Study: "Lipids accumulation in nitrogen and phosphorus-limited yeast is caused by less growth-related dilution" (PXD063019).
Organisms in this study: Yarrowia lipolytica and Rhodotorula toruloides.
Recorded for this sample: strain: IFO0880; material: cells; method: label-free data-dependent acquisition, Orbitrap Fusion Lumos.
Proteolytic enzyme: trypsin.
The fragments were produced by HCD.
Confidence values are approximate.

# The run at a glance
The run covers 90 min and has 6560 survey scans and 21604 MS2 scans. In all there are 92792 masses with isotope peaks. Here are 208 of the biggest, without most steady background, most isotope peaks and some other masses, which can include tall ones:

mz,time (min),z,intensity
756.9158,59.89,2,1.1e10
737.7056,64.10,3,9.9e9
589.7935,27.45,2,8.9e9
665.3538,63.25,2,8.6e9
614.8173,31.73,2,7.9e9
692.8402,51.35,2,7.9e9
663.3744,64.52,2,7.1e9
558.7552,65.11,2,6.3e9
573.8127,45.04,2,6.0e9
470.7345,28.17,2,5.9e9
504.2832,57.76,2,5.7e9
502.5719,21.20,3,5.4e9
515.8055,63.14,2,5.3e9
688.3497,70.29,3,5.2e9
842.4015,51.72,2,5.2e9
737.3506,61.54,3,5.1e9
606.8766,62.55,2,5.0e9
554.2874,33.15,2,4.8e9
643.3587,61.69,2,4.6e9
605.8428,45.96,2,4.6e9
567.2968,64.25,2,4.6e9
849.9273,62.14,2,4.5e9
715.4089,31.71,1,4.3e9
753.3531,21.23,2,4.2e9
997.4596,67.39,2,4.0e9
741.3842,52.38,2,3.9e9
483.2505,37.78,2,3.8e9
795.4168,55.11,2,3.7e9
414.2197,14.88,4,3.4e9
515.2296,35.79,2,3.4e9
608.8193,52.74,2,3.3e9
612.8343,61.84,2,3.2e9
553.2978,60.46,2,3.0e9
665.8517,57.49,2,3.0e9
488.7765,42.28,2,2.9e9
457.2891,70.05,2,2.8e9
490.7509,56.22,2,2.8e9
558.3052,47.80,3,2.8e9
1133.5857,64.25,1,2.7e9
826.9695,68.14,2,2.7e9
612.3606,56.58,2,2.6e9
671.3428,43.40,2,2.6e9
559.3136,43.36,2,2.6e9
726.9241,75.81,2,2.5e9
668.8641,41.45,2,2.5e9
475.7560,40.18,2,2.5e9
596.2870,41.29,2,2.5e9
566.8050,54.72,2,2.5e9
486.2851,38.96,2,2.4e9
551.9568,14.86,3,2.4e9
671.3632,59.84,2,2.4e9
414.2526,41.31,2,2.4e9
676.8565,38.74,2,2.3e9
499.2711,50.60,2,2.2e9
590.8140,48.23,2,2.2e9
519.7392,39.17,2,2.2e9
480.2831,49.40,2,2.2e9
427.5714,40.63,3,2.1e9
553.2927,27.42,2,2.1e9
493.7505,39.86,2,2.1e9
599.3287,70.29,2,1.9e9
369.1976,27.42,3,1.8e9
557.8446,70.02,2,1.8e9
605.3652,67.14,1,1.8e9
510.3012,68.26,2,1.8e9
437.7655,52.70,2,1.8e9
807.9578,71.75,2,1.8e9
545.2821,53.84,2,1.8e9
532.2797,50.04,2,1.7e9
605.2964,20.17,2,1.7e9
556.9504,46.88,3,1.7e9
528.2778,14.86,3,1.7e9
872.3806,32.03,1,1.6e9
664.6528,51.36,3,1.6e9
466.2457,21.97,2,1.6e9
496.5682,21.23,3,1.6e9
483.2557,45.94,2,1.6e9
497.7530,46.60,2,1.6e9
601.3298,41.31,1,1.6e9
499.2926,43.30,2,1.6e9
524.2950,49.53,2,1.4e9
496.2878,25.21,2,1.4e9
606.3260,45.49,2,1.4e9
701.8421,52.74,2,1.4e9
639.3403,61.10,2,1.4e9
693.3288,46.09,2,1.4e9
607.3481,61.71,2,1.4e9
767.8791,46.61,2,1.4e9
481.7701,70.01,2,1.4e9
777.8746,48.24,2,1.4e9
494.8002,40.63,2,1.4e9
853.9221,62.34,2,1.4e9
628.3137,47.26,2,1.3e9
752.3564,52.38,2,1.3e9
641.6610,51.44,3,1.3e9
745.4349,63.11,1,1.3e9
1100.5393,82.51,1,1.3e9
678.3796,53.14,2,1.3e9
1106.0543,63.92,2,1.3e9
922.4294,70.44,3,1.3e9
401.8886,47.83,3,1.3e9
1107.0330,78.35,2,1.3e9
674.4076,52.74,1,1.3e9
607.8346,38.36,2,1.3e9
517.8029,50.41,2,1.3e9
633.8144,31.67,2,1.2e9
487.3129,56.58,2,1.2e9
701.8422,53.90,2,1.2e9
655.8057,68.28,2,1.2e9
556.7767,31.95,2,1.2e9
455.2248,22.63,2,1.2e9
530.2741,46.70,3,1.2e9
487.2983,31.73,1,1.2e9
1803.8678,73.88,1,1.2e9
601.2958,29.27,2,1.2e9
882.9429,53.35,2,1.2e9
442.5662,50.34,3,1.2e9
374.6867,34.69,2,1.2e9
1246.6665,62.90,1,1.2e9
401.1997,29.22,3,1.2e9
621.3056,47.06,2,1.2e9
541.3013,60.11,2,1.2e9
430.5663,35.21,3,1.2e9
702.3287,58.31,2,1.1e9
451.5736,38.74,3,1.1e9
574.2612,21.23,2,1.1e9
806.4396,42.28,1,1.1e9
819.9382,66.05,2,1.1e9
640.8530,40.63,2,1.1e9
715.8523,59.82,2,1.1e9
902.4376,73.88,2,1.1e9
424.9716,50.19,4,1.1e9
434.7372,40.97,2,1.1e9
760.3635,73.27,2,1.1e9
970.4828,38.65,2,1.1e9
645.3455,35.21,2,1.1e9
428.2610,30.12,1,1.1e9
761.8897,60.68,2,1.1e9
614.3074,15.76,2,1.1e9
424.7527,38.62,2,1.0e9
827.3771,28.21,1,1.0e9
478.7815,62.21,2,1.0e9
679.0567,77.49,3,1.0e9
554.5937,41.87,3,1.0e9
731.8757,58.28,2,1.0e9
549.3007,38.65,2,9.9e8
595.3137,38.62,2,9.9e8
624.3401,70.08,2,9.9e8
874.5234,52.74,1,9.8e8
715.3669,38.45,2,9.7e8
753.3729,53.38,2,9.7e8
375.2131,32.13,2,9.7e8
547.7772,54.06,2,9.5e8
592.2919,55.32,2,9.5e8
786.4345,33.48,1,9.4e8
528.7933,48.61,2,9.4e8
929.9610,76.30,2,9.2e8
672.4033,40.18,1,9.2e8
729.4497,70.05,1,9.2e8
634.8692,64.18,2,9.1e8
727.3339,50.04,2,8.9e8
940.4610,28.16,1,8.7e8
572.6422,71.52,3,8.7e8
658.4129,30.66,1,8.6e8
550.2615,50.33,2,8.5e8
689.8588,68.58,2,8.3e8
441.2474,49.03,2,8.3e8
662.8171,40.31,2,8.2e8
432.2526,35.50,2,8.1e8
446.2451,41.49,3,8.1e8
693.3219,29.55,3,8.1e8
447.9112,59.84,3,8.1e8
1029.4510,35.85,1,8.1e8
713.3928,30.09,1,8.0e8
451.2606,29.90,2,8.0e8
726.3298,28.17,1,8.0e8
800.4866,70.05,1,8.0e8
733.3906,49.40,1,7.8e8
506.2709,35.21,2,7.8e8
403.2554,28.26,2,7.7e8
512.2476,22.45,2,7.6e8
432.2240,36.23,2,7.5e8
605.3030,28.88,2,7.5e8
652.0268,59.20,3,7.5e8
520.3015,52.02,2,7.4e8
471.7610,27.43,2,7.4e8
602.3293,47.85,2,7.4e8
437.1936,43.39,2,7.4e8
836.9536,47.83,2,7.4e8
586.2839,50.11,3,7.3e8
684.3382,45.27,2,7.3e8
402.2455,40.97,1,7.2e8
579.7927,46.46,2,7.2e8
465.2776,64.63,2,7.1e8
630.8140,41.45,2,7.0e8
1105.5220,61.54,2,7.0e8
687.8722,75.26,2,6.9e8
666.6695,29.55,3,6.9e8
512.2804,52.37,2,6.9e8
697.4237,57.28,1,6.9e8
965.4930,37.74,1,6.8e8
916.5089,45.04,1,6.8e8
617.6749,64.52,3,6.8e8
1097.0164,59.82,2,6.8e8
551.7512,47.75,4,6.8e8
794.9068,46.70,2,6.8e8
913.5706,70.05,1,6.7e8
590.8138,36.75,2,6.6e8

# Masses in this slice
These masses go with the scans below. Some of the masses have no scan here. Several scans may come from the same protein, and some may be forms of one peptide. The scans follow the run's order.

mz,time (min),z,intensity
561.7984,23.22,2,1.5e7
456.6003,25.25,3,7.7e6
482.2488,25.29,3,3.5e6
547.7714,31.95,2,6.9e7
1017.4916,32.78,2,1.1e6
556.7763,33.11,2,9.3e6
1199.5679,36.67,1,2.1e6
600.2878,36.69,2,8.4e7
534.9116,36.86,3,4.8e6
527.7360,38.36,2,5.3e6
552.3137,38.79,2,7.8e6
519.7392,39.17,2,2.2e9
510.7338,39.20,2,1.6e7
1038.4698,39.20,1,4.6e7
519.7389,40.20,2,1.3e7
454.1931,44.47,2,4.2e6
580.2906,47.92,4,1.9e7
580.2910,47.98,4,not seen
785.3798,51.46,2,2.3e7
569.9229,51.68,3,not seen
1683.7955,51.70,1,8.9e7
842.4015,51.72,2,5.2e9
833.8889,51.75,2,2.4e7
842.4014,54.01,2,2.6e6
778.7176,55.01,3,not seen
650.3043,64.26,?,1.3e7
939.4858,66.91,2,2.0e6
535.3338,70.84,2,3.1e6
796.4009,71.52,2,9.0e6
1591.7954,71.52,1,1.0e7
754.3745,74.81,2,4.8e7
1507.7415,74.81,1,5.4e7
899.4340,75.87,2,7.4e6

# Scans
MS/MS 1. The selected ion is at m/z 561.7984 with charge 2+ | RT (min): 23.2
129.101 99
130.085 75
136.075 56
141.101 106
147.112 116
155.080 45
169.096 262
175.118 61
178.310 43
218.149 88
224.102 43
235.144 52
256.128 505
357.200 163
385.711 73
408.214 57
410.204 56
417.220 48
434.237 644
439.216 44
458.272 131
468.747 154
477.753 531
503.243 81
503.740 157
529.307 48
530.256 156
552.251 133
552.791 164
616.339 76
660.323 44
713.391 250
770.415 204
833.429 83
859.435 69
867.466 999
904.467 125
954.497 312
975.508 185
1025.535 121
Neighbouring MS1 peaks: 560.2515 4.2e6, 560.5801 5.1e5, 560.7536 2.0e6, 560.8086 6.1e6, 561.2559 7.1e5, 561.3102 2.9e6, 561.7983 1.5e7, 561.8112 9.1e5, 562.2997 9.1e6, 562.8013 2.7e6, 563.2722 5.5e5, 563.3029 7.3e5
Marked peaks:
175.12: y1 +R
458.27: y4 +PVS
529.31: y5 +A
616.34: y6 +S
713.39: y7 +P
357.20: y7++
770.42: y8 +G
385.71: y8++
867.47: y9 +P
434.24: y9++
954.50: y10 +S
477.75: y10++
1025.54: y11 +A
169.10: b2 +PA
256.13: b3 +S
410.20: b5 +PG
468.75: y10-H2O++
141.10: a2
552.79: precursor-H2O++
155.08: PG internal
Rank 1: PASPGPSAPVSR
Estimated confidence: probable

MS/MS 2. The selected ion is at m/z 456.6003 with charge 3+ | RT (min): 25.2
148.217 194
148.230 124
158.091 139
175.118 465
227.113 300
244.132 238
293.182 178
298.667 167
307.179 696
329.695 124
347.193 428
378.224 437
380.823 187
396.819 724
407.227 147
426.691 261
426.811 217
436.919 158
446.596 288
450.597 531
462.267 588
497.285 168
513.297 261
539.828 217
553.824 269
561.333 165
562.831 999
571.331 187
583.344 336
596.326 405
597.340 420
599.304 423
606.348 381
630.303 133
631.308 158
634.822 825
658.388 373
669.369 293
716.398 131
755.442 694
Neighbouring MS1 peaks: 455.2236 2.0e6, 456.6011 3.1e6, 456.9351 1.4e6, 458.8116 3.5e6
Marked peaks:
175.12: y1 +R
462.27: y4 +SLS
561.33: y5 +V
658.39: y6 +P
329.70: y6++
755.44: y7 +P
378.22: y7++
513.30: y9++ +NR
562.83: y10++ +V
307.18: b5++
497.29: b9++
553.82: b10++ +L
597.34: b11++ +S
158.09: y1-NH3
227.11: b2-NH3
596.33: b5-NH3
298.67: b5-NH3++
347.19: b6-NH3++
450.60: precursor-H2O+++
Rank 1: SRVNRPPVSLSR
Estimated confidence: confident

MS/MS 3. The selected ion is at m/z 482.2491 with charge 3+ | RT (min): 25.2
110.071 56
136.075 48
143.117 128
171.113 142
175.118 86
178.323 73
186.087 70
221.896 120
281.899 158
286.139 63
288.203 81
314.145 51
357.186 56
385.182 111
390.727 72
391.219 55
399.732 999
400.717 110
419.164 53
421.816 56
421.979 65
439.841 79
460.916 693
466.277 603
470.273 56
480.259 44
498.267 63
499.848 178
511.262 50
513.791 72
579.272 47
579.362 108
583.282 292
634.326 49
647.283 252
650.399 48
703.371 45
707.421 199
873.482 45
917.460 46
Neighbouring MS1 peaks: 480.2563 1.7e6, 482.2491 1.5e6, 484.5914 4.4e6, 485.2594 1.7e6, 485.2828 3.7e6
Marked peaks:
175.12: y1 +R
288.20: y2 +L
399.73: y6++
513.79: y8++ +LD
647.28: b5
579.27: b9++
390.73: y6-H2O++
391.22: y6-NH3++
583.28: b5-CH4SO
460.92: precursor-CH4SO+++
511.26: QRPE internal
Rank 1: RM(ox)DLDQRPELR
Estimated confidence: possible

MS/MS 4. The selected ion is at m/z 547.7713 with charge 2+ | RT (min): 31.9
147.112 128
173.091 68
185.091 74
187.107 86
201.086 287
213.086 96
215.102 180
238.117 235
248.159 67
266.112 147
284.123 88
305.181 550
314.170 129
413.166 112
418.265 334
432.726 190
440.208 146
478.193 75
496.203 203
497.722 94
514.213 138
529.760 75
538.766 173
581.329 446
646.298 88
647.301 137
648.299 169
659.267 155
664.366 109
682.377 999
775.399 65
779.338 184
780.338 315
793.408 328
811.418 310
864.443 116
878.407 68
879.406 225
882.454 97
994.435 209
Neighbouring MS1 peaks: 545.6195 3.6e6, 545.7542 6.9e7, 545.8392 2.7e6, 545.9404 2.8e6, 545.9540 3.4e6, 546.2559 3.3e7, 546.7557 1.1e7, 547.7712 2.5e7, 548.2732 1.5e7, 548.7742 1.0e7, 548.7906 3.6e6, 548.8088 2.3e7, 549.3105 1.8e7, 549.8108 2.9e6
Marked peaks:
147.11: y1 +K
248.16: y2 +T
305.18: y3 +G
418.27: y4 +L
581.33: y5 +Y
682.38: y6 +T
811.42: y7 +E
882.45: y8 +A
213.09: b2 +(pyro)-ET
284.12: b3 +A
413.17: b4 +E
514.21: b5 +T
664.37: y6-H2O
793.41: y7-H2O
864.44: y8-H2O
432.73: y8-H2O++
266.11: b3-H2O
496.20: b5-H2O
659.27: b6-H2O
185.09: a2
538.77: precursor-H2O++
173.09: TA internal
201.09: AE internal
Rank 1: (pyro)-ETAETYLGTK
Estimated confidence: likely

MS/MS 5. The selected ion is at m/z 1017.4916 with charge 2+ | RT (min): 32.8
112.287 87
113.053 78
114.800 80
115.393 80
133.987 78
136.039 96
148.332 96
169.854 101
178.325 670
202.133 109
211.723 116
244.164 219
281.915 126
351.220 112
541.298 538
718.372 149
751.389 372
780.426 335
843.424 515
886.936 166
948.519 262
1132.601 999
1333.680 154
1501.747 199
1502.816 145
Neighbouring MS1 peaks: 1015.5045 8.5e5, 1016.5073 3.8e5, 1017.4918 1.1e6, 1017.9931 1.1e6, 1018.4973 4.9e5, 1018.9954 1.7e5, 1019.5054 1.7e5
Marked peaks:
244.16: y2 +PK
541.30: y5 +PAE
780.43: y8 +PAA
948.52: y10 +PA
1132.60: y12 +PS
1333.68: y14 +SN
1501.75: y16 +PA
751.39: y16++
843.42: y18++ +PS
886.94: y19++ +S
Rank 1: SSSSPSPASNPSPAPAAPAEPK
Estimated confidence: probable

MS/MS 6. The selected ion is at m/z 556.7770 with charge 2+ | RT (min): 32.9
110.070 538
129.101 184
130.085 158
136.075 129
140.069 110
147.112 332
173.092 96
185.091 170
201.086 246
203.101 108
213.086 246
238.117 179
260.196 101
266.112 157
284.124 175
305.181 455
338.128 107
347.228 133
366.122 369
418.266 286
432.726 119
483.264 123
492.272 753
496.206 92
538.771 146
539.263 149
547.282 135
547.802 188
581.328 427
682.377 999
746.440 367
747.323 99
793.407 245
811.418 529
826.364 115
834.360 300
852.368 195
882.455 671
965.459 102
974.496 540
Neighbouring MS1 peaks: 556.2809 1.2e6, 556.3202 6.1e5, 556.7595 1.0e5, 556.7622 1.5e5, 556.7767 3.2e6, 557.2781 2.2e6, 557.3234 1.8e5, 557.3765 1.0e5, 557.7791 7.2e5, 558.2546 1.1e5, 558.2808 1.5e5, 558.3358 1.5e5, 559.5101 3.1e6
Marked peaks:
147.11: y1 +K
305.18: y3 +GT
418.27: y4 +L
581.33: y5 +Y
682.38: y6 +T
811.42: y7 +E
882.46: y8 +A
129.10: y1-H2O
130.09: y1-NH3
793.41: y7-H2O
432.73: y8-H2O++
213.09: b2-H2O
284.12: b3-H2O
203.10: a2
173.09: TA internal
201.09: AE internal
136.08: immonium Y
Rank 1: ETAETYLGTK
Estimated confidence: confident
Probably mixed in: HC(nem)VNSVSIK/2 at m/z 556.28, with y2 260.20, y3 347.23, b2 366.12, y7 746.44, b7 852.37, y8 974.50

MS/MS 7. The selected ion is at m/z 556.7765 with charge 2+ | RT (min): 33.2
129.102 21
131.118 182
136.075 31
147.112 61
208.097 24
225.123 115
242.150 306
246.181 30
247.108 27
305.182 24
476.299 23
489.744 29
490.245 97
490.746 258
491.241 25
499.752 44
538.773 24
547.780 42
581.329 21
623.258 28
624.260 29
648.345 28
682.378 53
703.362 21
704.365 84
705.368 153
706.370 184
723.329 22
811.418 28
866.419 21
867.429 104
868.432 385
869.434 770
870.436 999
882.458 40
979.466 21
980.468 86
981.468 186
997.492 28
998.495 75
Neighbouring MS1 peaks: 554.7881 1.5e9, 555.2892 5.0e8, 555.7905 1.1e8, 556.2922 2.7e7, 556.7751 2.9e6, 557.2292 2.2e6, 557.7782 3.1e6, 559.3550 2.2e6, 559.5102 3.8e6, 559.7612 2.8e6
The same precursor as scan 6 and at about the same time. Shared peaks include scan 6's y1, y3, y5, y6, y7 and y8.
Marked peaks:
147.11: y1 +K
305.18: y3 +GT
581.33: y5 +YL
682.38: y6 +T
811.42: y7 +E
882.46: y8 +A
129.10: y1-H2O
136.08: immonium Y
Rank 1: ETAETYLGTK
Estimated confidence: probable

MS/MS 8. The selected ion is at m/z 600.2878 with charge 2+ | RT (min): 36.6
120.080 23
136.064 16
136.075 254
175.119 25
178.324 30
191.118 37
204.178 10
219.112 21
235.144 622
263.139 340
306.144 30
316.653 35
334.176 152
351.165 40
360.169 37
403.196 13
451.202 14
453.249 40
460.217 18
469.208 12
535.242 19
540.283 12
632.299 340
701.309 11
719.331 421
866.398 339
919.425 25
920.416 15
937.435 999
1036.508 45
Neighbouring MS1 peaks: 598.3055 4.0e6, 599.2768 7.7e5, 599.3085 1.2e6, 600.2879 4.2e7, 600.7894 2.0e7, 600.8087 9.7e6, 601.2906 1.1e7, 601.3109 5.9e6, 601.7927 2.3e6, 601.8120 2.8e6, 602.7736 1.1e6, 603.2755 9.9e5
Marked peaks:
175.12: y1 +R
535.24: y5
632.30: y6 +P
316.65: y6++
719.33: y7 +S
360.17: y7++
866.40: y8 +F
937.44: y9 +A
1036.51: y10 +V
263.14: b2 +YV
334.18: b3 +A
351.17: y7-H2O++
919.43: y9-H2O
920.42: y9-NH3
460.22: y9-H2O++
235.14: a2
191.12: AF-CO internal
219.11: AF internal
306.14: AFS internal
403.20: AFSP internal
120.08: immonium F
136.08: immonium Y
Rank 1: YVAFSPSSGER
Estimated confidence: confident

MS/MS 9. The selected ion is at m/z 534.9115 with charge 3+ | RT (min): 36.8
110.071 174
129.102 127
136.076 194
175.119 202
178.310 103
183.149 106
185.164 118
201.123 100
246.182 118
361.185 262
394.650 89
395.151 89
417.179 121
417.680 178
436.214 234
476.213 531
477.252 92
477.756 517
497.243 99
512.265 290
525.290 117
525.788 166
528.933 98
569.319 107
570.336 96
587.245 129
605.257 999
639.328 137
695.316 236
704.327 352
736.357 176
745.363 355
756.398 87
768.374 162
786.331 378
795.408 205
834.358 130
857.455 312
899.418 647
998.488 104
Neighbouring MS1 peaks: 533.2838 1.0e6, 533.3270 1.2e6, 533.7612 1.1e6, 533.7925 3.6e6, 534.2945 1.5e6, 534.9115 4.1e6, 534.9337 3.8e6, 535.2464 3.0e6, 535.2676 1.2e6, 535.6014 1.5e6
Marked peaks:
175.12: y1 +R
361.19: y3 +GE
476.21: y4 +N(deam)
605.26: y5 +E
704.33: y6 +V
736.36: y13++
786.33: b7
899.42: b8 +L
998.49: b9 +V
587.25: y5-H2O
639.33: PHGAYL internal
110.07: immonium H
136.08: immonium Y
Rank 1: MEPHGAYLVEN(deam)GER
Estimated confidence: confident

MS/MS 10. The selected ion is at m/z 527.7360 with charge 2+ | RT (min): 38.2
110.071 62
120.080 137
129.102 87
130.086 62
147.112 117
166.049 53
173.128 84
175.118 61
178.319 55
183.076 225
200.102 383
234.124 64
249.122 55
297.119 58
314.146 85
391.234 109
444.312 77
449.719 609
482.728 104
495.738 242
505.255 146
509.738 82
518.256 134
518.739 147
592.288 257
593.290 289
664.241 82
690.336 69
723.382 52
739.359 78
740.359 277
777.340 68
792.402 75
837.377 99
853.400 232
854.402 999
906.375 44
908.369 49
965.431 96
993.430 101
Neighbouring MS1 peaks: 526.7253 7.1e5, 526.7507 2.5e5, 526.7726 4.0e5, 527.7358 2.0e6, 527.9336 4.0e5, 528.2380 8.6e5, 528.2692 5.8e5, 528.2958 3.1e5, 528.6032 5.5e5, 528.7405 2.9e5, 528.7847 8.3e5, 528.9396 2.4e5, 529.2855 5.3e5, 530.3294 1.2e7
Marked peaks:
147.11: y1 +K
391.23: y3 +PF
792.40: y6 +THY
664.24: b5
908.37: b7 +PF
129.10: y1-H2O
130.09: y1-NH3
495.74: precursor-CH4SO++
518.74: precursor-H2O++
110.07: immonium H
120.08: immonium F
Rank 1: DM(ox)THYPFK
Estimated confidence: probable

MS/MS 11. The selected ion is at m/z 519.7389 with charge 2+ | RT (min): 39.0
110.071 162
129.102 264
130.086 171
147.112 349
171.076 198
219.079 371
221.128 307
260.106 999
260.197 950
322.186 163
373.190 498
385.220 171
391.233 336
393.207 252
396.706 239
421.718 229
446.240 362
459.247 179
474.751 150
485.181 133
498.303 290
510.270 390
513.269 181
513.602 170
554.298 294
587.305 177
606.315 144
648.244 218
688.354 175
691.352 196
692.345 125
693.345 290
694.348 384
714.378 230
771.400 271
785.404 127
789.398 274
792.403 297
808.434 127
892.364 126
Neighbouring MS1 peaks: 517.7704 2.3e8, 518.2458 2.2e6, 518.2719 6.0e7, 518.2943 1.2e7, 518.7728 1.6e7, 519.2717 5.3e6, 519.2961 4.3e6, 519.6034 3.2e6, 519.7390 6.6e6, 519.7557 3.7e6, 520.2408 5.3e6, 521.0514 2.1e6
Relative to scan 10, this peptide measures about 15.99 Da lighter. Recurring here: scan 10's y1, y3 and y6. Shifted by that mass: that scan's b5 to 648.24, b7 to 892.36.
Marked peaks:
147.11: y1 +K
391.23: y3 +PF
554.30: y4 +Y
691.35: y5 +H
792.40: y6 +T
396.71: y6++
485.18: b4
648.24: b5 +Y
892.36: b7 +PF
129.10: y1-H2O
130.09: y1-NH3
219.08: a2
110.07: immonium H
Rank 1: DMTHYPFK
Estimated confidence: confident

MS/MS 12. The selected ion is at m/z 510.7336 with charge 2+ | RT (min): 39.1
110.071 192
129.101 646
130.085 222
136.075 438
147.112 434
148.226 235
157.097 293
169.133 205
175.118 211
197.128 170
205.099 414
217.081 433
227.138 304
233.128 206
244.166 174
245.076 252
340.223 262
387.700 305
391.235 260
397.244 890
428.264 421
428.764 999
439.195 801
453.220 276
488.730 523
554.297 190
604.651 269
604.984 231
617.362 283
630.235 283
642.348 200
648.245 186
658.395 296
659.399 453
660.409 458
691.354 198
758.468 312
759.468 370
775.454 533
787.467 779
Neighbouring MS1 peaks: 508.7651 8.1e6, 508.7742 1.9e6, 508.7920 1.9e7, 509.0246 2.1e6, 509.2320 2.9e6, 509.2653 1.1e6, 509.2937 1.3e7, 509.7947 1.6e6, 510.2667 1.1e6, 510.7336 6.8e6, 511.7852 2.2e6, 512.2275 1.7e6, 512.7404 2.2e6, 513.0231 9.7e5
Compared with scan 11, the neutral mass is about 18.01 Da lighter. The peaks in common include that scan's y1, y3, y4 and y5. Moved by the same mass, divided by the ion's charge: that scan's b5 to 630.24, y6++ to 387.70.
Marked peaks:
147.11: y1 +K
391.24: y3 +PF
554.30: y4 +Y
691.35: y5 +H
387.70: y6++ +T(-h2o)
453.22: y7++ +M
630.24: b5
129.10: y1-H2O
130.09: y1-NH3
110.07: immonium H
136.08: immonium Y
Rank 1: DMT(-h2o)HYPFK
Estimated confidence: probable

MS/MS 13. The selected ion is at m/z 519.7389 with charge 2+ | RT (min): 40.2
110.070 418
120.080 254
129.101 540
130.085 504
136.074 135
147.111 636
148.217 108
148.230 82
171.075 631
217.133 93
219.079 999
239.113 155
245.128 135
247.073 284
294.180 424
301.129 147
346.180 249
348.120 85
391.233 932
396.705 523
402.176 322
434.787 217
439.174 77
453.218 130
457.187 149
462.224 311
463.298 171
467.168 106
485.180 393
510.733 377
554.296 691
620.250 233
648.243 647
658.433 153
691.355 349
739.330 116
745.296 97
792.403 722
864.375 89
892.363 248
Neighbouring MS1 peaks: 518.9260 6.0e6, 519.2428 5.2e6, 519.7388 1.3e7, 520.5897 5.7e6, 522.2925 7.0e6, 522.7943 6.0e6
Same precursor as scan 11. Recurring here: that scan's b5, b7, y1, y3, y4, y5, y6 and y6++.
Marked peaks:
147.11: y1 +K
294.18: y2 +F
391.23: y3 +P
554.30: y4 +Y
691.36: y5 +H
346.18: y5++
792.40: y6 +T
396.71: y6++
462.22: y7++ +M
247.07: b2 +DM
348.12: b3 +T
485.18: b4 +H
648.24: b5 +Y
745.30: b6 +P
892.36: b7 +F
129.10: y1-H2O
130.09: y1-NH3
453.22: y7-H2O++
467.17: b4-H2O
219.08: a2
457.19: a4
620.25: a5
510.73: precursor-H2O++
217.13: PF-CO internal
239.11: TH internal
245.13: PF internal
301.13: HY internal
402.18: THY internal
110.07: immonium H
120.08: immonium F
136.07: immonium Y
Rank 1: DMTHYPFK
Estimated confidence: confident

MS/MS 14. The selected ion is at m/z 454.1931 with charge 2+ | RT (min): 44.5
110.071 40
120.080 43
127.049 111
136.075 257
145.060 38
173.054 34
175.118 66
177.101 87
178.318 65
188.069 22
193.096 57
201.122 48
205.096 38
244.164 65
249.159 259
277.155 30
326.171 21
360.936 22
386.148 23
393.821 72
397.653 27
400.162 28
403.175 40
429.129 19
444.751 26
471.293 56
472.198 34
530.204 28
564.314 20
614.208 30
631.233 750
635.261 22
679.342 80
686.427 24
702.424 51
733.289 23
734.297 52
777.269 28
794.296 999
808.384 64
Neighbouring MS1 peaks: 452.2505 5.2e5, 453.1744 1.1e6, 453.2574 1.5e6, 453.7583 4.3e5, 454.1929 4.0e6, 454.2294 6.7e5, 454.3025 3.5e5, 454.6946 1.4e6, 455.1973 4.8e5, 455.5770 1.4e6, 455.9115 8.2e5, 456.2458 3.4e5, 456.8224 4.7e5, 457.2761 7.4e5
Marked peaks: none
Rank 1: no confident match

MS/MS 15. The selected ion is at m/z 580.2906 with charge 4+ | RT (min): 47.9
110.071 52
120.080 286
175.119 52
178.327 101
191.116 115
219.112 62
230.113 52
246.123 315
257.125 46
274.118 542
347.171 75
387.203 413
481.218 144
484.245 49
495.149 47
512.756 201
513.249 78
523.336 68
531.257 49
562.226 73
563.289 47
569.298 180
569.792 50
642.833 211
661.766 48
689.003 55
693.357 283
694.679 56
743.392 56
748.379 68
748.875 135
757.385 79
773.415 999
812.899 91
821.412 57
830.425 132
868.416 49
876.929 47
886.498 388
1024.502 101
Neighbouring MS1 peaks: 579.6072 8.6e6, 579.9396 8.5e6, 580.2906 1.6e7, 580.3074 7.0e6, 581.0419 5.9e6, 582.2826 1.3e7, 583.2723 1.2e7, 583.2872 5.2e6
Marked peaks:
175.12: y1 +R
743.39: y6
830.43: y7 +S
484.25: y8++ +H
1024.50: y9 +G
512.76: y9++
569.30: y10++ +I
642.83: y11++ +F
693.36: y12++ +T
757.39: y13++ +Q
821.41: y14++ +Q
219.11: b2 +FA
347.17: b3 +Q
748.38: y13-H2O++
748.88: y13-NH3++
812.90: y14-NH3++
876.93: y15-NH3++
531.26: b5-H2O
191.12: a2
110.07: immonium H
120.08: immonium F
Rank 1: FAQTTQQQTFIGHSHNGLFR
Estimated confidence: confident

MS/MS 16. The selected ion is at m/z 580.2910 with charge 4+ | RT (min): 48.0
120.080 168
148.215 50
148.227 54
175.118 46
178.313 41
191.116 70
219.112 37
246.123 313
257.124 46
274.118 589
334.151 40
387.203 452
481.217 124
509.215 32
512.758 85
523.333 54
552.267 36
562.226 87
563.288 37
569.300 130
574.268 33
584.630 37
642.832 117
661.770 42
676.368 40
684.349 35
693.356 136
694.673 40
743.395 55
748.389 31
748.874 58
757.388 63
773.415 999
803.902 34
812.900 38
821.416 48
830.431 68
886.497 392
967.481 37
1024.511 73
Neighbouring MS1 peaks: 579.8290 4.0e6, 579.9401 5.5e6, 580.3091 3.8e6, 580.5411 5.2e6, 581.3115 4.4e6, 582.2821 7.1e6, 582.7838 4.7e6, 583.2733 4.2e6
The same precursor as scan 15 and at about the same time. Recurring here: scan 15's y7, y9, y9++, y10++, y11++, y12++, y13++ and y14++.
Marked peaks:
175.12: y1 +R
743.40: y6
830.43: y7 +S
967.48: y8 +H
1024.51: y9 +G
512.76: y9++
569.30: y10++ +I
642.83: y11++ +F
693.36: y12++ +T
757.39: y13++ +Q
821.42: y14++ +Q
219.11: b2 +FA
684.35: y12-H2O++
748.39: y13-H2O++
748.87: y13-NH3++
812.90: y14-NH3++
191.12: a2
120.08: immonium F
Rank 1: FAQTTQQQTFIGHSHNGLFR
Estimated confidence: confident

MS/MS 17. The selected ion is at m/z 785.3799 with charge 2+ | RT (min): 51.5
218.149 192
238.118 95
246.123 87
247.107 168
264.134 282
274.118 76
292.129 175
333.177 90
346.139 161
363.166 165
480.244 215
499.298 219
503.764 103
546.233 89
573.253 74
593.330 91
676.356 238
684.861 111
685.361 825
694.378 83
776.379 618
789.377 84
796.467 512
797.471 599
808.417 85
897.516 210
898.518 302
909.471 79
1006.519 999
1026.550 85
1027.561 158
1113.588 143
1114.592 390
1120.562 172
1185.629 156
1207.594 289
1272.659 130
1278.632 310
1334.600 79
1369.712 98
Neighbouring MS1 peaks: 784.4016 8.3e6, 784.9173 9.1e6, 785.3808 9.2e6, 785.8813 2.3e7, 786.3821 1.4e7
Marked peaks:
218.15: y2 +AK
333.18: y3 +D
480.24: y4 +F
593.33: y5 +I
694.38: y6 +T
808.42: y7 +N
909.47: y8 +T
1006.52: y9 +P
503.76: y9++
1120.56: y10 +N
1207.59: y11 +S
1278.63: y12 +A
292.13: b2 +QY
363.17: b3 +A
274.12: b2-H2O
346.14: b3-NH3
546.23: b5-H2O
1334.60: b12-H2O
264.13: a2
776.38: precursor-H2O++
Rank 1: QYASNPTNTIFDAK
Estimated confidence: confident

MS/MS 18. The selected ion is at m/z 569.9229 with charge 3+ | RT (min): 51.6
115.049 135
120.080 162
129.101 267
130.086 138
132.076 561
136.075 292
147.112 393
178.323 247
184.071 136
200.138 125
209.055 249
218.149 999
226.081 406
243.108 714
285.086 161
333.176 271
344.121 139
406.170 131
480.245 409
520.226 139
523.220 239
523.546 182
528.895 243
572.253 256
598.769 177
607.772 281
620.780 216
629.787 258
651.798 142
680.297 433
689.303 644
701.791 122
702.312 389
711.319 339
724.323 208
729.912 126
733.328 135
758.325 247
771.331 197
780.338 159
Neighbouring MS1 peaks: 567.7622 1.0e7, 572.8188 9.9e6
Marked peaks: none
Rank 1: no reliable match

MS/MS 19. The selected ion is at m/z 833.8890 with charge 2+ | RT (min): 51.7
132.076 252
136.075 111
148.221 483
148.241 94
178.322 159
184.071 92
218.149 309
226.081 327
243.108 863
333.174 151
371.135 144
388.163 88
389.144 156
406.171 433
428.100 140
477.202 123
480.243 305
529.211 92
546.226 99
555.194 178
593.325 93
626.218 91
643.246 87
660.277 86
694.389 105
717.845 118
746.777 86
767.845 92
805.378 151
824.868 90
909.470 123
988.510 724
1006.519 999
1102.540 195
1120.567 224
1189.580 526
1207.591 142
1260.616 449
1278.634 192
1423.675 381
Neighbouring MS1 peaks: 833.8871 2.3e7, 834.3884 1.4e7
Marked peaks: none
Rank 1: unassigned

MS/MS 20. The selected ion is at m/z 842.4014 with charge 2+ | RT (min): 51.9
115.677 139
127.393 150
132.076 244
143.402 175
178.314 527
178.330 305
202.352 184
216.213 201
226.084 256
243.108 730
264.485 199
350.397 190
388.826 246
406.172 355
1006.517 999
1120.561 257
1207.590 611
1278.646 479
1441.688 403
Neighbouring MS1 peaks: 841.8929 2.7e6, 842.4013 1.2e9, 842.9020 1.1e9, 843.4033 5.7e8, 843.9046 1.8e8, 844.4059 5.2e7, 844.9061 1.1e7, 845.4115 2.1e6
Relative to scan 17, the neutral mass is about 114.04 Da heavier. Shared peaks include that scan's y9, y10 and y11. Moved by the same mass: scan 17's b2 to 406.17 (b3 here).
Marked peaks:
1006.52: y9
1120.56: y10 +N
1207.59: y11 +S
1441.69: y13 +YA
243.11: b2 +NQ
406.17: b3 +Y
226.08: b2-NH3
Rank 1: NQYASNPTNTIFDAK
Estimated confidence: probable

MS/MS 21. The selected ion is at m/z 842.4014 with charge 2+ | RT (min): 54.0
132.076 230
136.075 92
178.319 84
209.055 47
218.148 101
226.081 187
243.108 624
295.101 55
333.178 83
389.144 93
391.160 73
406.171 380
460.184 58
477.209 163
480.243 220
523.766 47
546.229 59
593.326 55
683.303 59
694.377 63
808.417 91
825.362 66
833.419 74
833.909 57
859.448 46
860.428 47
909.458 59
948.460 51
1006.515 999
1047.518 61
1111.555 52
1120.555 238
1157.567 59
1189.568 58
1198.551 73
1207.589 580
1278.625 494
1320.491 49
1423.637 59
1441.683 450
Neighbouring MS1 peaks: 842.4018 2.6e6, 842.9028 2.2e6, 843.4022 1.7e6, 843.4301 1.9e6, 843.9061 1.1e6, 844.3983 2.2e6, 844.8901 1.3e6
The same precursor as scan 20, but 2 min later. Shared peaks include that scan's b2, b3, y9, y10, y11 and y13.
Marked peaks:
218.15: y2 +AK
333.18: y3 +D
480.24: y4 +F
593.33: y5 +I
694.38: y6 +T
808.42: y7 +N
909.46: y8 +T
1006.52: y9 +P
1120.56: y10 +N
1207.59: y11 +S
1278.63: y12 +A
1441.68: y13 +Y
243.11: b2 +NQ
406.17: b3 +Y
477.21: b4 +A
1189.57: y11-H2O
226.08: b2-NH3
389.14: b3-NH3
460.18: b4-NH3
546.23: b5-H2O
136.08: immonium Y
Rank 1: NQYASNPTNTIFDAK
Estimated confidence: confident

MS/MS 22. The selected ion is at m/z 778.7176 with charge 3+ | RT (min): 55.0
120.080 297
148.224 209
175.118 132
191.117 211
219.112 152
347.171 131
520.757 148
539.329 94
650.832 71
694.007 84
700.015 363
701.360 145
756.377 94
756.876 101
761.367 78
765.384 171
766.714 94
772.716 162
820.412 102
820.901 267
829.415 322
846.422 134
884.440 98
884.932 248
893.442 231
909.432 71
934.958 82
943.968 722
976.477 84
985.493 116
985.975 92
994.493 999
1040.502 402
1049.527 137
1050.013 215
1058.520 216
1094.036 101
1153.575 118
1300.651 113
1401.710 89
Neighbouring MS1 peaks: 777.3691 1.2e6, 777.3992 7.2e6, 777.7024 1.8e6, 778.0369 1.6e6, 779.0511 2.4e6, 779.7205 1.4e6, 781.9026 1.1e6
Relative to scan 16, the neutral mass is about 16.00 Da heavier. Shared peaks include that scan's b2 and y1. Shifted by that mass, divided by the ion's charge: that scan's y7 to 846.42, y9 to 1040.50, y9++ to 520.76, y11++ to 650.83, y12++ to 701.36.
Marked peaks:
175.12: y1 +R
846.42: y7
1040.50: y9 +GH
520.76: y9++
1153.58: y10 +I
1300.65: y11 +F
650.83: y11++
1401.71: y12 +T
701.36: y12++
765.38: y13++ +Q
829.42: y14++ +Q
893.44: y15++ +Q
943.97: y16++ +T
994.49: y17++ +T
1058.52: y18++ +Q
1094.04: y19++ +A
219.11: b2 +FA
347.17: b3 +Q
756.38: y13-H2O++
756.88: y13-NH3++
820.41: y14-H2O++
820.90: y14-NH3++
884.44: y15-H2O++
884.93: y15-NH3++
934.96: y16-H2O++
985.49: y17-H2O++
985.98: y17-NH3++
1049.53: y18-H2O++
1050.01: y18-NH3++
191.12: a2
772.72: precursor-H2O+++
120.08: immonium F
Rank 1: FAQTTQQQTFIGHSH(ox)NGLFR
Estimated confidence: likely

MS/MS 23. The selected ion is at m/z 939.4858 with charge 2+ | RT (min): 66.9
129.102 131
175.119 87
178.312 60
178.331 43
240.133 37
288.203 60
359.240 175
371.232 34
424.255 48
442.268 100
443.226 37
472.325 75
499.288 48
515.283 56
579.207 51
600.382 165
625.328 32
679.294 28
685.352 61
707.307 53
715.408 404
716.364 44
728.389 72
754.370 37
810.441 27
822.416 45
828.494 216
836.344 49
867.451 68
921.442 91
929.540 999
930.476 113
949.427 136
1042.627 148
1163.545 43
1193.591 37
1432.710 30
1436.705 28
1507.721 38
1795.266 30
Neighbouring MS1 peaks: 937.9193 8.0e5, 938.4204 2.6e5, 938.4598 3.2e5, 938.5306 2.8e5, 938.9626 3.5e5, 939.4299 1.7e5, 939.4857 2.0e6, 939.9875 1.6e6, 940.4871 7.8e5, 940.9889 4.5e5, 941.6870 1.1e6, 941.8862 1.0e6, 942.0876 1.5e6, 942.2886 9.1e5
Marked peaks:
175.12: y1 +R
288.20: y2 +L
359.24: y3 +A
472.33: y4 +L
600.38: y5 +Q
715.41: y6 +D
828.49: y7 +L
929.54: y8 +T
1042.63: y9 +I
1436.71: y13
754.37: y14++ +A
371.23: b3 +IEK
442.27: b4 +A
499.29: b5 +G
685.35: b7 +GE
836.34: b8 +C(triox)
949.43: b9 +I
424.26: b4-H2O
930.48: precursor-H2O++
Rank 1: IEKAGGEC(triox)ITLDQLALR
Estimated confidence: probable

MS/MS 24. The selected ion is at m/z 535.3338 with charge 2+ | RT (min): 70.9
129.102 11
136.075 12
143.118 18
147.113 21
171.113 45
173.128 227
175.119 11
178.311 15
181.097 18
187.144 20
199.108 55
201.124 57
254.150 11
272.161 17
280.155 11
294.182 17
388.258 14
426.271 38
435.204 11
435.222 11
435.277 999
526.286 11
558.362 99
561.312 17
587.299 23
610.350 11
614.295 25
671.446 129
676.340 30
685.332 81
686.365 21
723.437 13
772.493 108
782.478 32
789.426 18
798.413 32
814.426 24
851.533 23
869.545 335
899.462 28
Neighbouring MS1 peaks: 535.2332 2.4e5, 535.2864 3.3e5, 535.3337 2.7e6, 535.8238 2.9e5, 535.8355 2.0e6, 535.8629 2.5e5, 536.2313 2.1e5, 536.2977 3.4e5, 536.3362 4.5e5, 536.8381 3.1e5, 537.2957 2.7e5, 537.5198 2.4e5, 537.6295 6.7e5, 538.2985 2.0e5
Marked peaks:
147.11: y1 +K
388.26: y4 +GAL
558.36: y6 +GL
671.45: y7 +I
772.49: y8 +T
869.55: y9 +P
435.28: y9++
201.12: b2 +SL
129.10: y1-H2O
851.53: y9-H2O
426.27: y9-H2O++
173.13: a2
143.12: IG-CO internal
171.11: IG internal
181.10: PT-H2O internal
199.11: PT internal
254.15: TIG-H2O internal
272.16: TIG internal
Rank 1: SLPTIGLGALK
Estimated confidence: confident

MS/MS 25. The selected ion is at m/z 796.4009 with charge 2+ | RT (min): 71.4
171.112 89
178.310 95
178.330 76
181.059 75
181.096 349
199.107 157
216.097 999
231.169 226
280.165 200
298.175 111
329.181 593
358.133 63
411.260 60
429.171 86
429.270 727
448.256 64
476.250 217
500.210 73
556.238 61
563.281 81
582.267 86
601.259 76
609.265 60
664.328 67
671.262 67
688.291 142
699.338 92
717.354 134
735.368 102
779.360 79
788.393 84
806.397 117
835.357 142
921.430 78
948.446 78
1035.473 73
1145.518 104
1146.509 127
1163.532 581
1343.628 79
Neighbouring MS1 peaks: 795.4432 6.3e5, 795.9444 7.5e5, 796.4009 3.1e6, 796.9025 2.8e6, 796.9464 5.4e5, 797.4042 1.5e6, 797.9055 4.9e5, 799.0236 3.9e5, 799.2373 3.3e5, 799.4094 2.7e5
Marked peaks:
231.17: y2 +VL
429.27: y4 +PT
216.10: b2 +SQ
329.18: b3 +I
476.25: b4 +F
563.28: b5 +S
664.33: b6 +T
735.37: b7 +A
806.40: b8 +A
921.43: b9 +D
1035.47: b10 +N
1163.53: b11 +Q
411.26: y4-H2O
717.35: b7-H2O
788.39: b8-H2O
1145.52: b11-H2O
1146.51: b11-NH3
1343.63: b13-H2O
448.26: a4
171.11: PT-CO internal
181.10: PT-H2O internal
199.11: PT internal
280.17: PTV-H2O internal
298.18: PTV internal
358.13: DNQ internal
429.17: ADNQ internal
Rank 1: SQIFSTAADNQPTVL
Estimated confidence: confident

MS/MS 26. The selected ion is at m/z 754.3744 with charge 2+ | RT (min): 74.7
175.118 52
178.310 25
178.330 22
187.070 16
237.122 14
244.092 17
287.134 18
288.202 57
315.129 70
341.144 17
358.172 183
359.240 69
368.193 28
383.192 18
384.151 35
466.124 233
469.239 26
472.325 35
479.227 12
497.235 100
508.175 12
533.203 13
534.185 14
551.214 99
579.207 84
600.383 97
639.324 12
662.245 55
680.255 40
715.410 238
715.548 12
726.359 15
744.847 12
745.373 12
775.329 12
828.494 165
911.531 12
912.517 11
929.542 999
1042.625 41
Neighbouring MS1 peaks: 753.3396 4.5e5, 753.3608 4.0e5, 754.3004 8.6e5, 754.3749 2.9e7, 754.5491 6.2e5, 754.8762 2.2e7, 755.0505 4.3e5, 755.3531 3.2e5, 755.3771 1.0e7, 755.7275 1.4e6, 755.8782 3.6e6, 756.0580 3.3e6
Relative to scan 23, the neutral mass is about 370.22 Da lighter. The peaks in common include that scan's y2, y3, y4, y5, y6, y7, y8 and y9. Moved by the same mass: that scan's b7 to 315.13 (b4 here), b8 to 466.12 (b5 here), b9 to 579.21 (b6 here).
Marked peaks:
175.12: y1 +R
288.20: y2 +L
359.24: y3 +A
472.33: y4 +L
600.38: y5 +Q
715.41: y6 +D
828.49: y7 +L
929.54: y8 +T
1042.63: y9 +I
315.13: b4
466.12: b5 +C(triox)
579.21: b6 +I
680.26: b7 +T
911.53: y8-H2O
912.52: y8-NH3
662.25: b7-H2O
775.33: b8-H2O
287.13: a4
551.21: a6
745.37: precursor-H2O++
187.07: GE internal
244.09: DQ internal
Rank 1: AGGEC(triox)ITLDQLALR
Estimated confidence: probable

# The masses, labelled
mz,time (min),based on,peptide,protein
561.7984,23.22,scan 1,PASPGPSAPVSR,-
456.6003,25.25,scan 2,SRVNRPPVSLSR,60S ribosomal protein l18 (A0A511KJW4)
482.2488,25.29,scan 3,RM(ox)DLDQRPELR (uncertain),"Protein transporter SEC24 (A0A0K3CIY3), if the peptide is right"
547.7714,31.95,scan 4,(pyro)-ETAETYLGTK (uncertain),"non-chaperonin molecular chaperone ATPase (A0A0K3C4V2), if the peptide is right"
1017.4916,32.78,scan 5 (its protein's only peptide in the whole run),SSSSPSPASNPSPAPAAPAEPK,Large ribosomal subunit protein mL49 (A0A0K3CAB0) (rests on one peptide)
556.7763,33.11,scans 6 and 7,ETAETYLGTK,non-chaperonin molecular chaperone ATPase (A0A0K3C4V2)
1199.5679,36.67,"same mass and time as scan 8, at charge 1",YVAFSPSSGER,non-chaperonin molecular chaperone ATPase (A0A0K3C4V2)
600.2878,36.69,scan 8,YVAFSPSSGER,non-chaperonin molecular chaperone ATPase (A0A0K3C4V2)
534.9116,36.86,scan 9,MEPHGAYLVEN(deam)GER,Protein transporter SEC24 (A0A0K3CIY3)
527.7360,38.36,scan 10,DM(ox)THYPFK,non-chaperonin molecular chaperone ATPase (A0A0K3C4V2)
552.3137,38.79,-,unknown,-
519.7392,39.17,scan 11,DMTHYPFK,non-chaperonin molecular chaperone ATPase (A0A0K3C4V2)
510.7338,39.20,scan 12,DMT(-h2o)HYPFK,non-chaperonin molecular chaperone ATPase (A0A0K3C4V2)
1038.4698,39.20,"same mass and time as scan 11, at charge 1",DMTHYPFK,non-chaperonin molecular chaperone ATPase (A0A0K3C4V2)
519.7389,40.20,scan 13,DMTHYPFK,non-chaperonin molecular chaperone ATPase (A0A0K3C4V2)
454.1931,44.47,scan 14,unknown,-
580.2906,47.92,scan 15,FAQTTQQQTFIGHSHNGLFR,BY PROTMAP: gi|472584437|gb|EMS22031.1| vacuolar import and degradation protein [Rhodosporidium toruloides NP11] (A0A0K3CSF1)
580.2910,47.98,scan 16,FAQTTQQQTFIGHSHNGLFR,BY PROTMAP: gi|472584437|gb|EMS22031.1| vacuolar import and degradation protein [Rhodosporidium toruloides NP11] (A0A0K3CSF1)
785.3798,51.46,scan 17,QYASNPTNTIFDAK,non-chaperonin molecular chaperone ATPase (A0A0K3C4V2)
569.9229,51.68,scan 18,unknown,-
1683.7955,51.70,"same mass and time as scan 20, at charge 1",NQYASNPTNTIFDAK,non-chaperonin molecular chaperone ATPase (A0A0K3C4V2)
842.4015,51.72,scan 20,NQYASNPTNTIFDAK,non-chaperonin molecular chaperone ATPase (A0A0K3C4V2)
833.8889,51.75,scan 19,unknown,-
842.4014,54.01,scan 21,NQYASNPTNTIFDAK,non-chaperonin molecular chaperone ATPase (A0A0K3C4V2)
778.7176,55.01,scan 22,FAQTTQQQTFIGHSH(ox)NGLFR (uncertain),"BY PROTMAP: gi|472584437|gb|EMS22031.1| vacuolar import and degradation protein [Rhodosporidium toruloides NP11] (A0A0K3CSF1), if the peptide is right"
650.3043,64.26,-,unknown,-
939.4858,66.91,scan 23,IEKAGGEC(triox)ITLDQLALR,60S ribosomal protein l18 (A0A511KJW4)
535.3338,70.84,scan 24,SLPTIGLGALK,Protein transporter SEC24 (A0A0K3CIY3)
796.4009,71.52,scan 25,SQIFSTAADNQPTVL,non-chaperonin molecular chaperone ATPase (A0A0K3C4V2)
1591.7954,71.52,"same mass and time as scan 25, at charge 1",SQIFSTAADNQPTVL,non-chaperonin molecular chaperone ATPase (A0A0K3C4V2)
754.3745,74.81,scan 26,AGGEC(triox)ITLDQLALR,60S ribosomal protein l18 (A0A511KJW4)
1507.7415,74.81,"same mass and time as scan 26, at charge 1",AGGEC(triox)ITLDQLALR,60S ribosomal protein l18 (A0A511KJW4)
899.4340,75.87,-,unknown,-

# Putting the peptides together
- Scans 2, 23 and 26: 3 peptides of 60S ribosomal protein l18 (Rt10032_c12g4689, A0A511KJW4). These scans cover residues 75-86 and 137-153 of its 208 residues.
- Scans 6, 7, 8, 10, 11, 12, 13, 17, 20, 21 and 25: 6 peptides of non-chaperonin molecular chaperone ATPase (FGENESH: predicted gene_1.540, A0A0K3C4V2). These scans cover residues 66-76, 84-98, 113-120, 157-166 and 451-465 of its 658 residues. Scan 4 may belong here too.
- Scans 9 and 24: 2 peptides of Protein transporter SEC24 (FGENESH: predicted gene_9.105, A0A0K3CIY3). These scans cover residues 562-572 and 898-911 of its 1034 residues. Scan 3 may belong here too.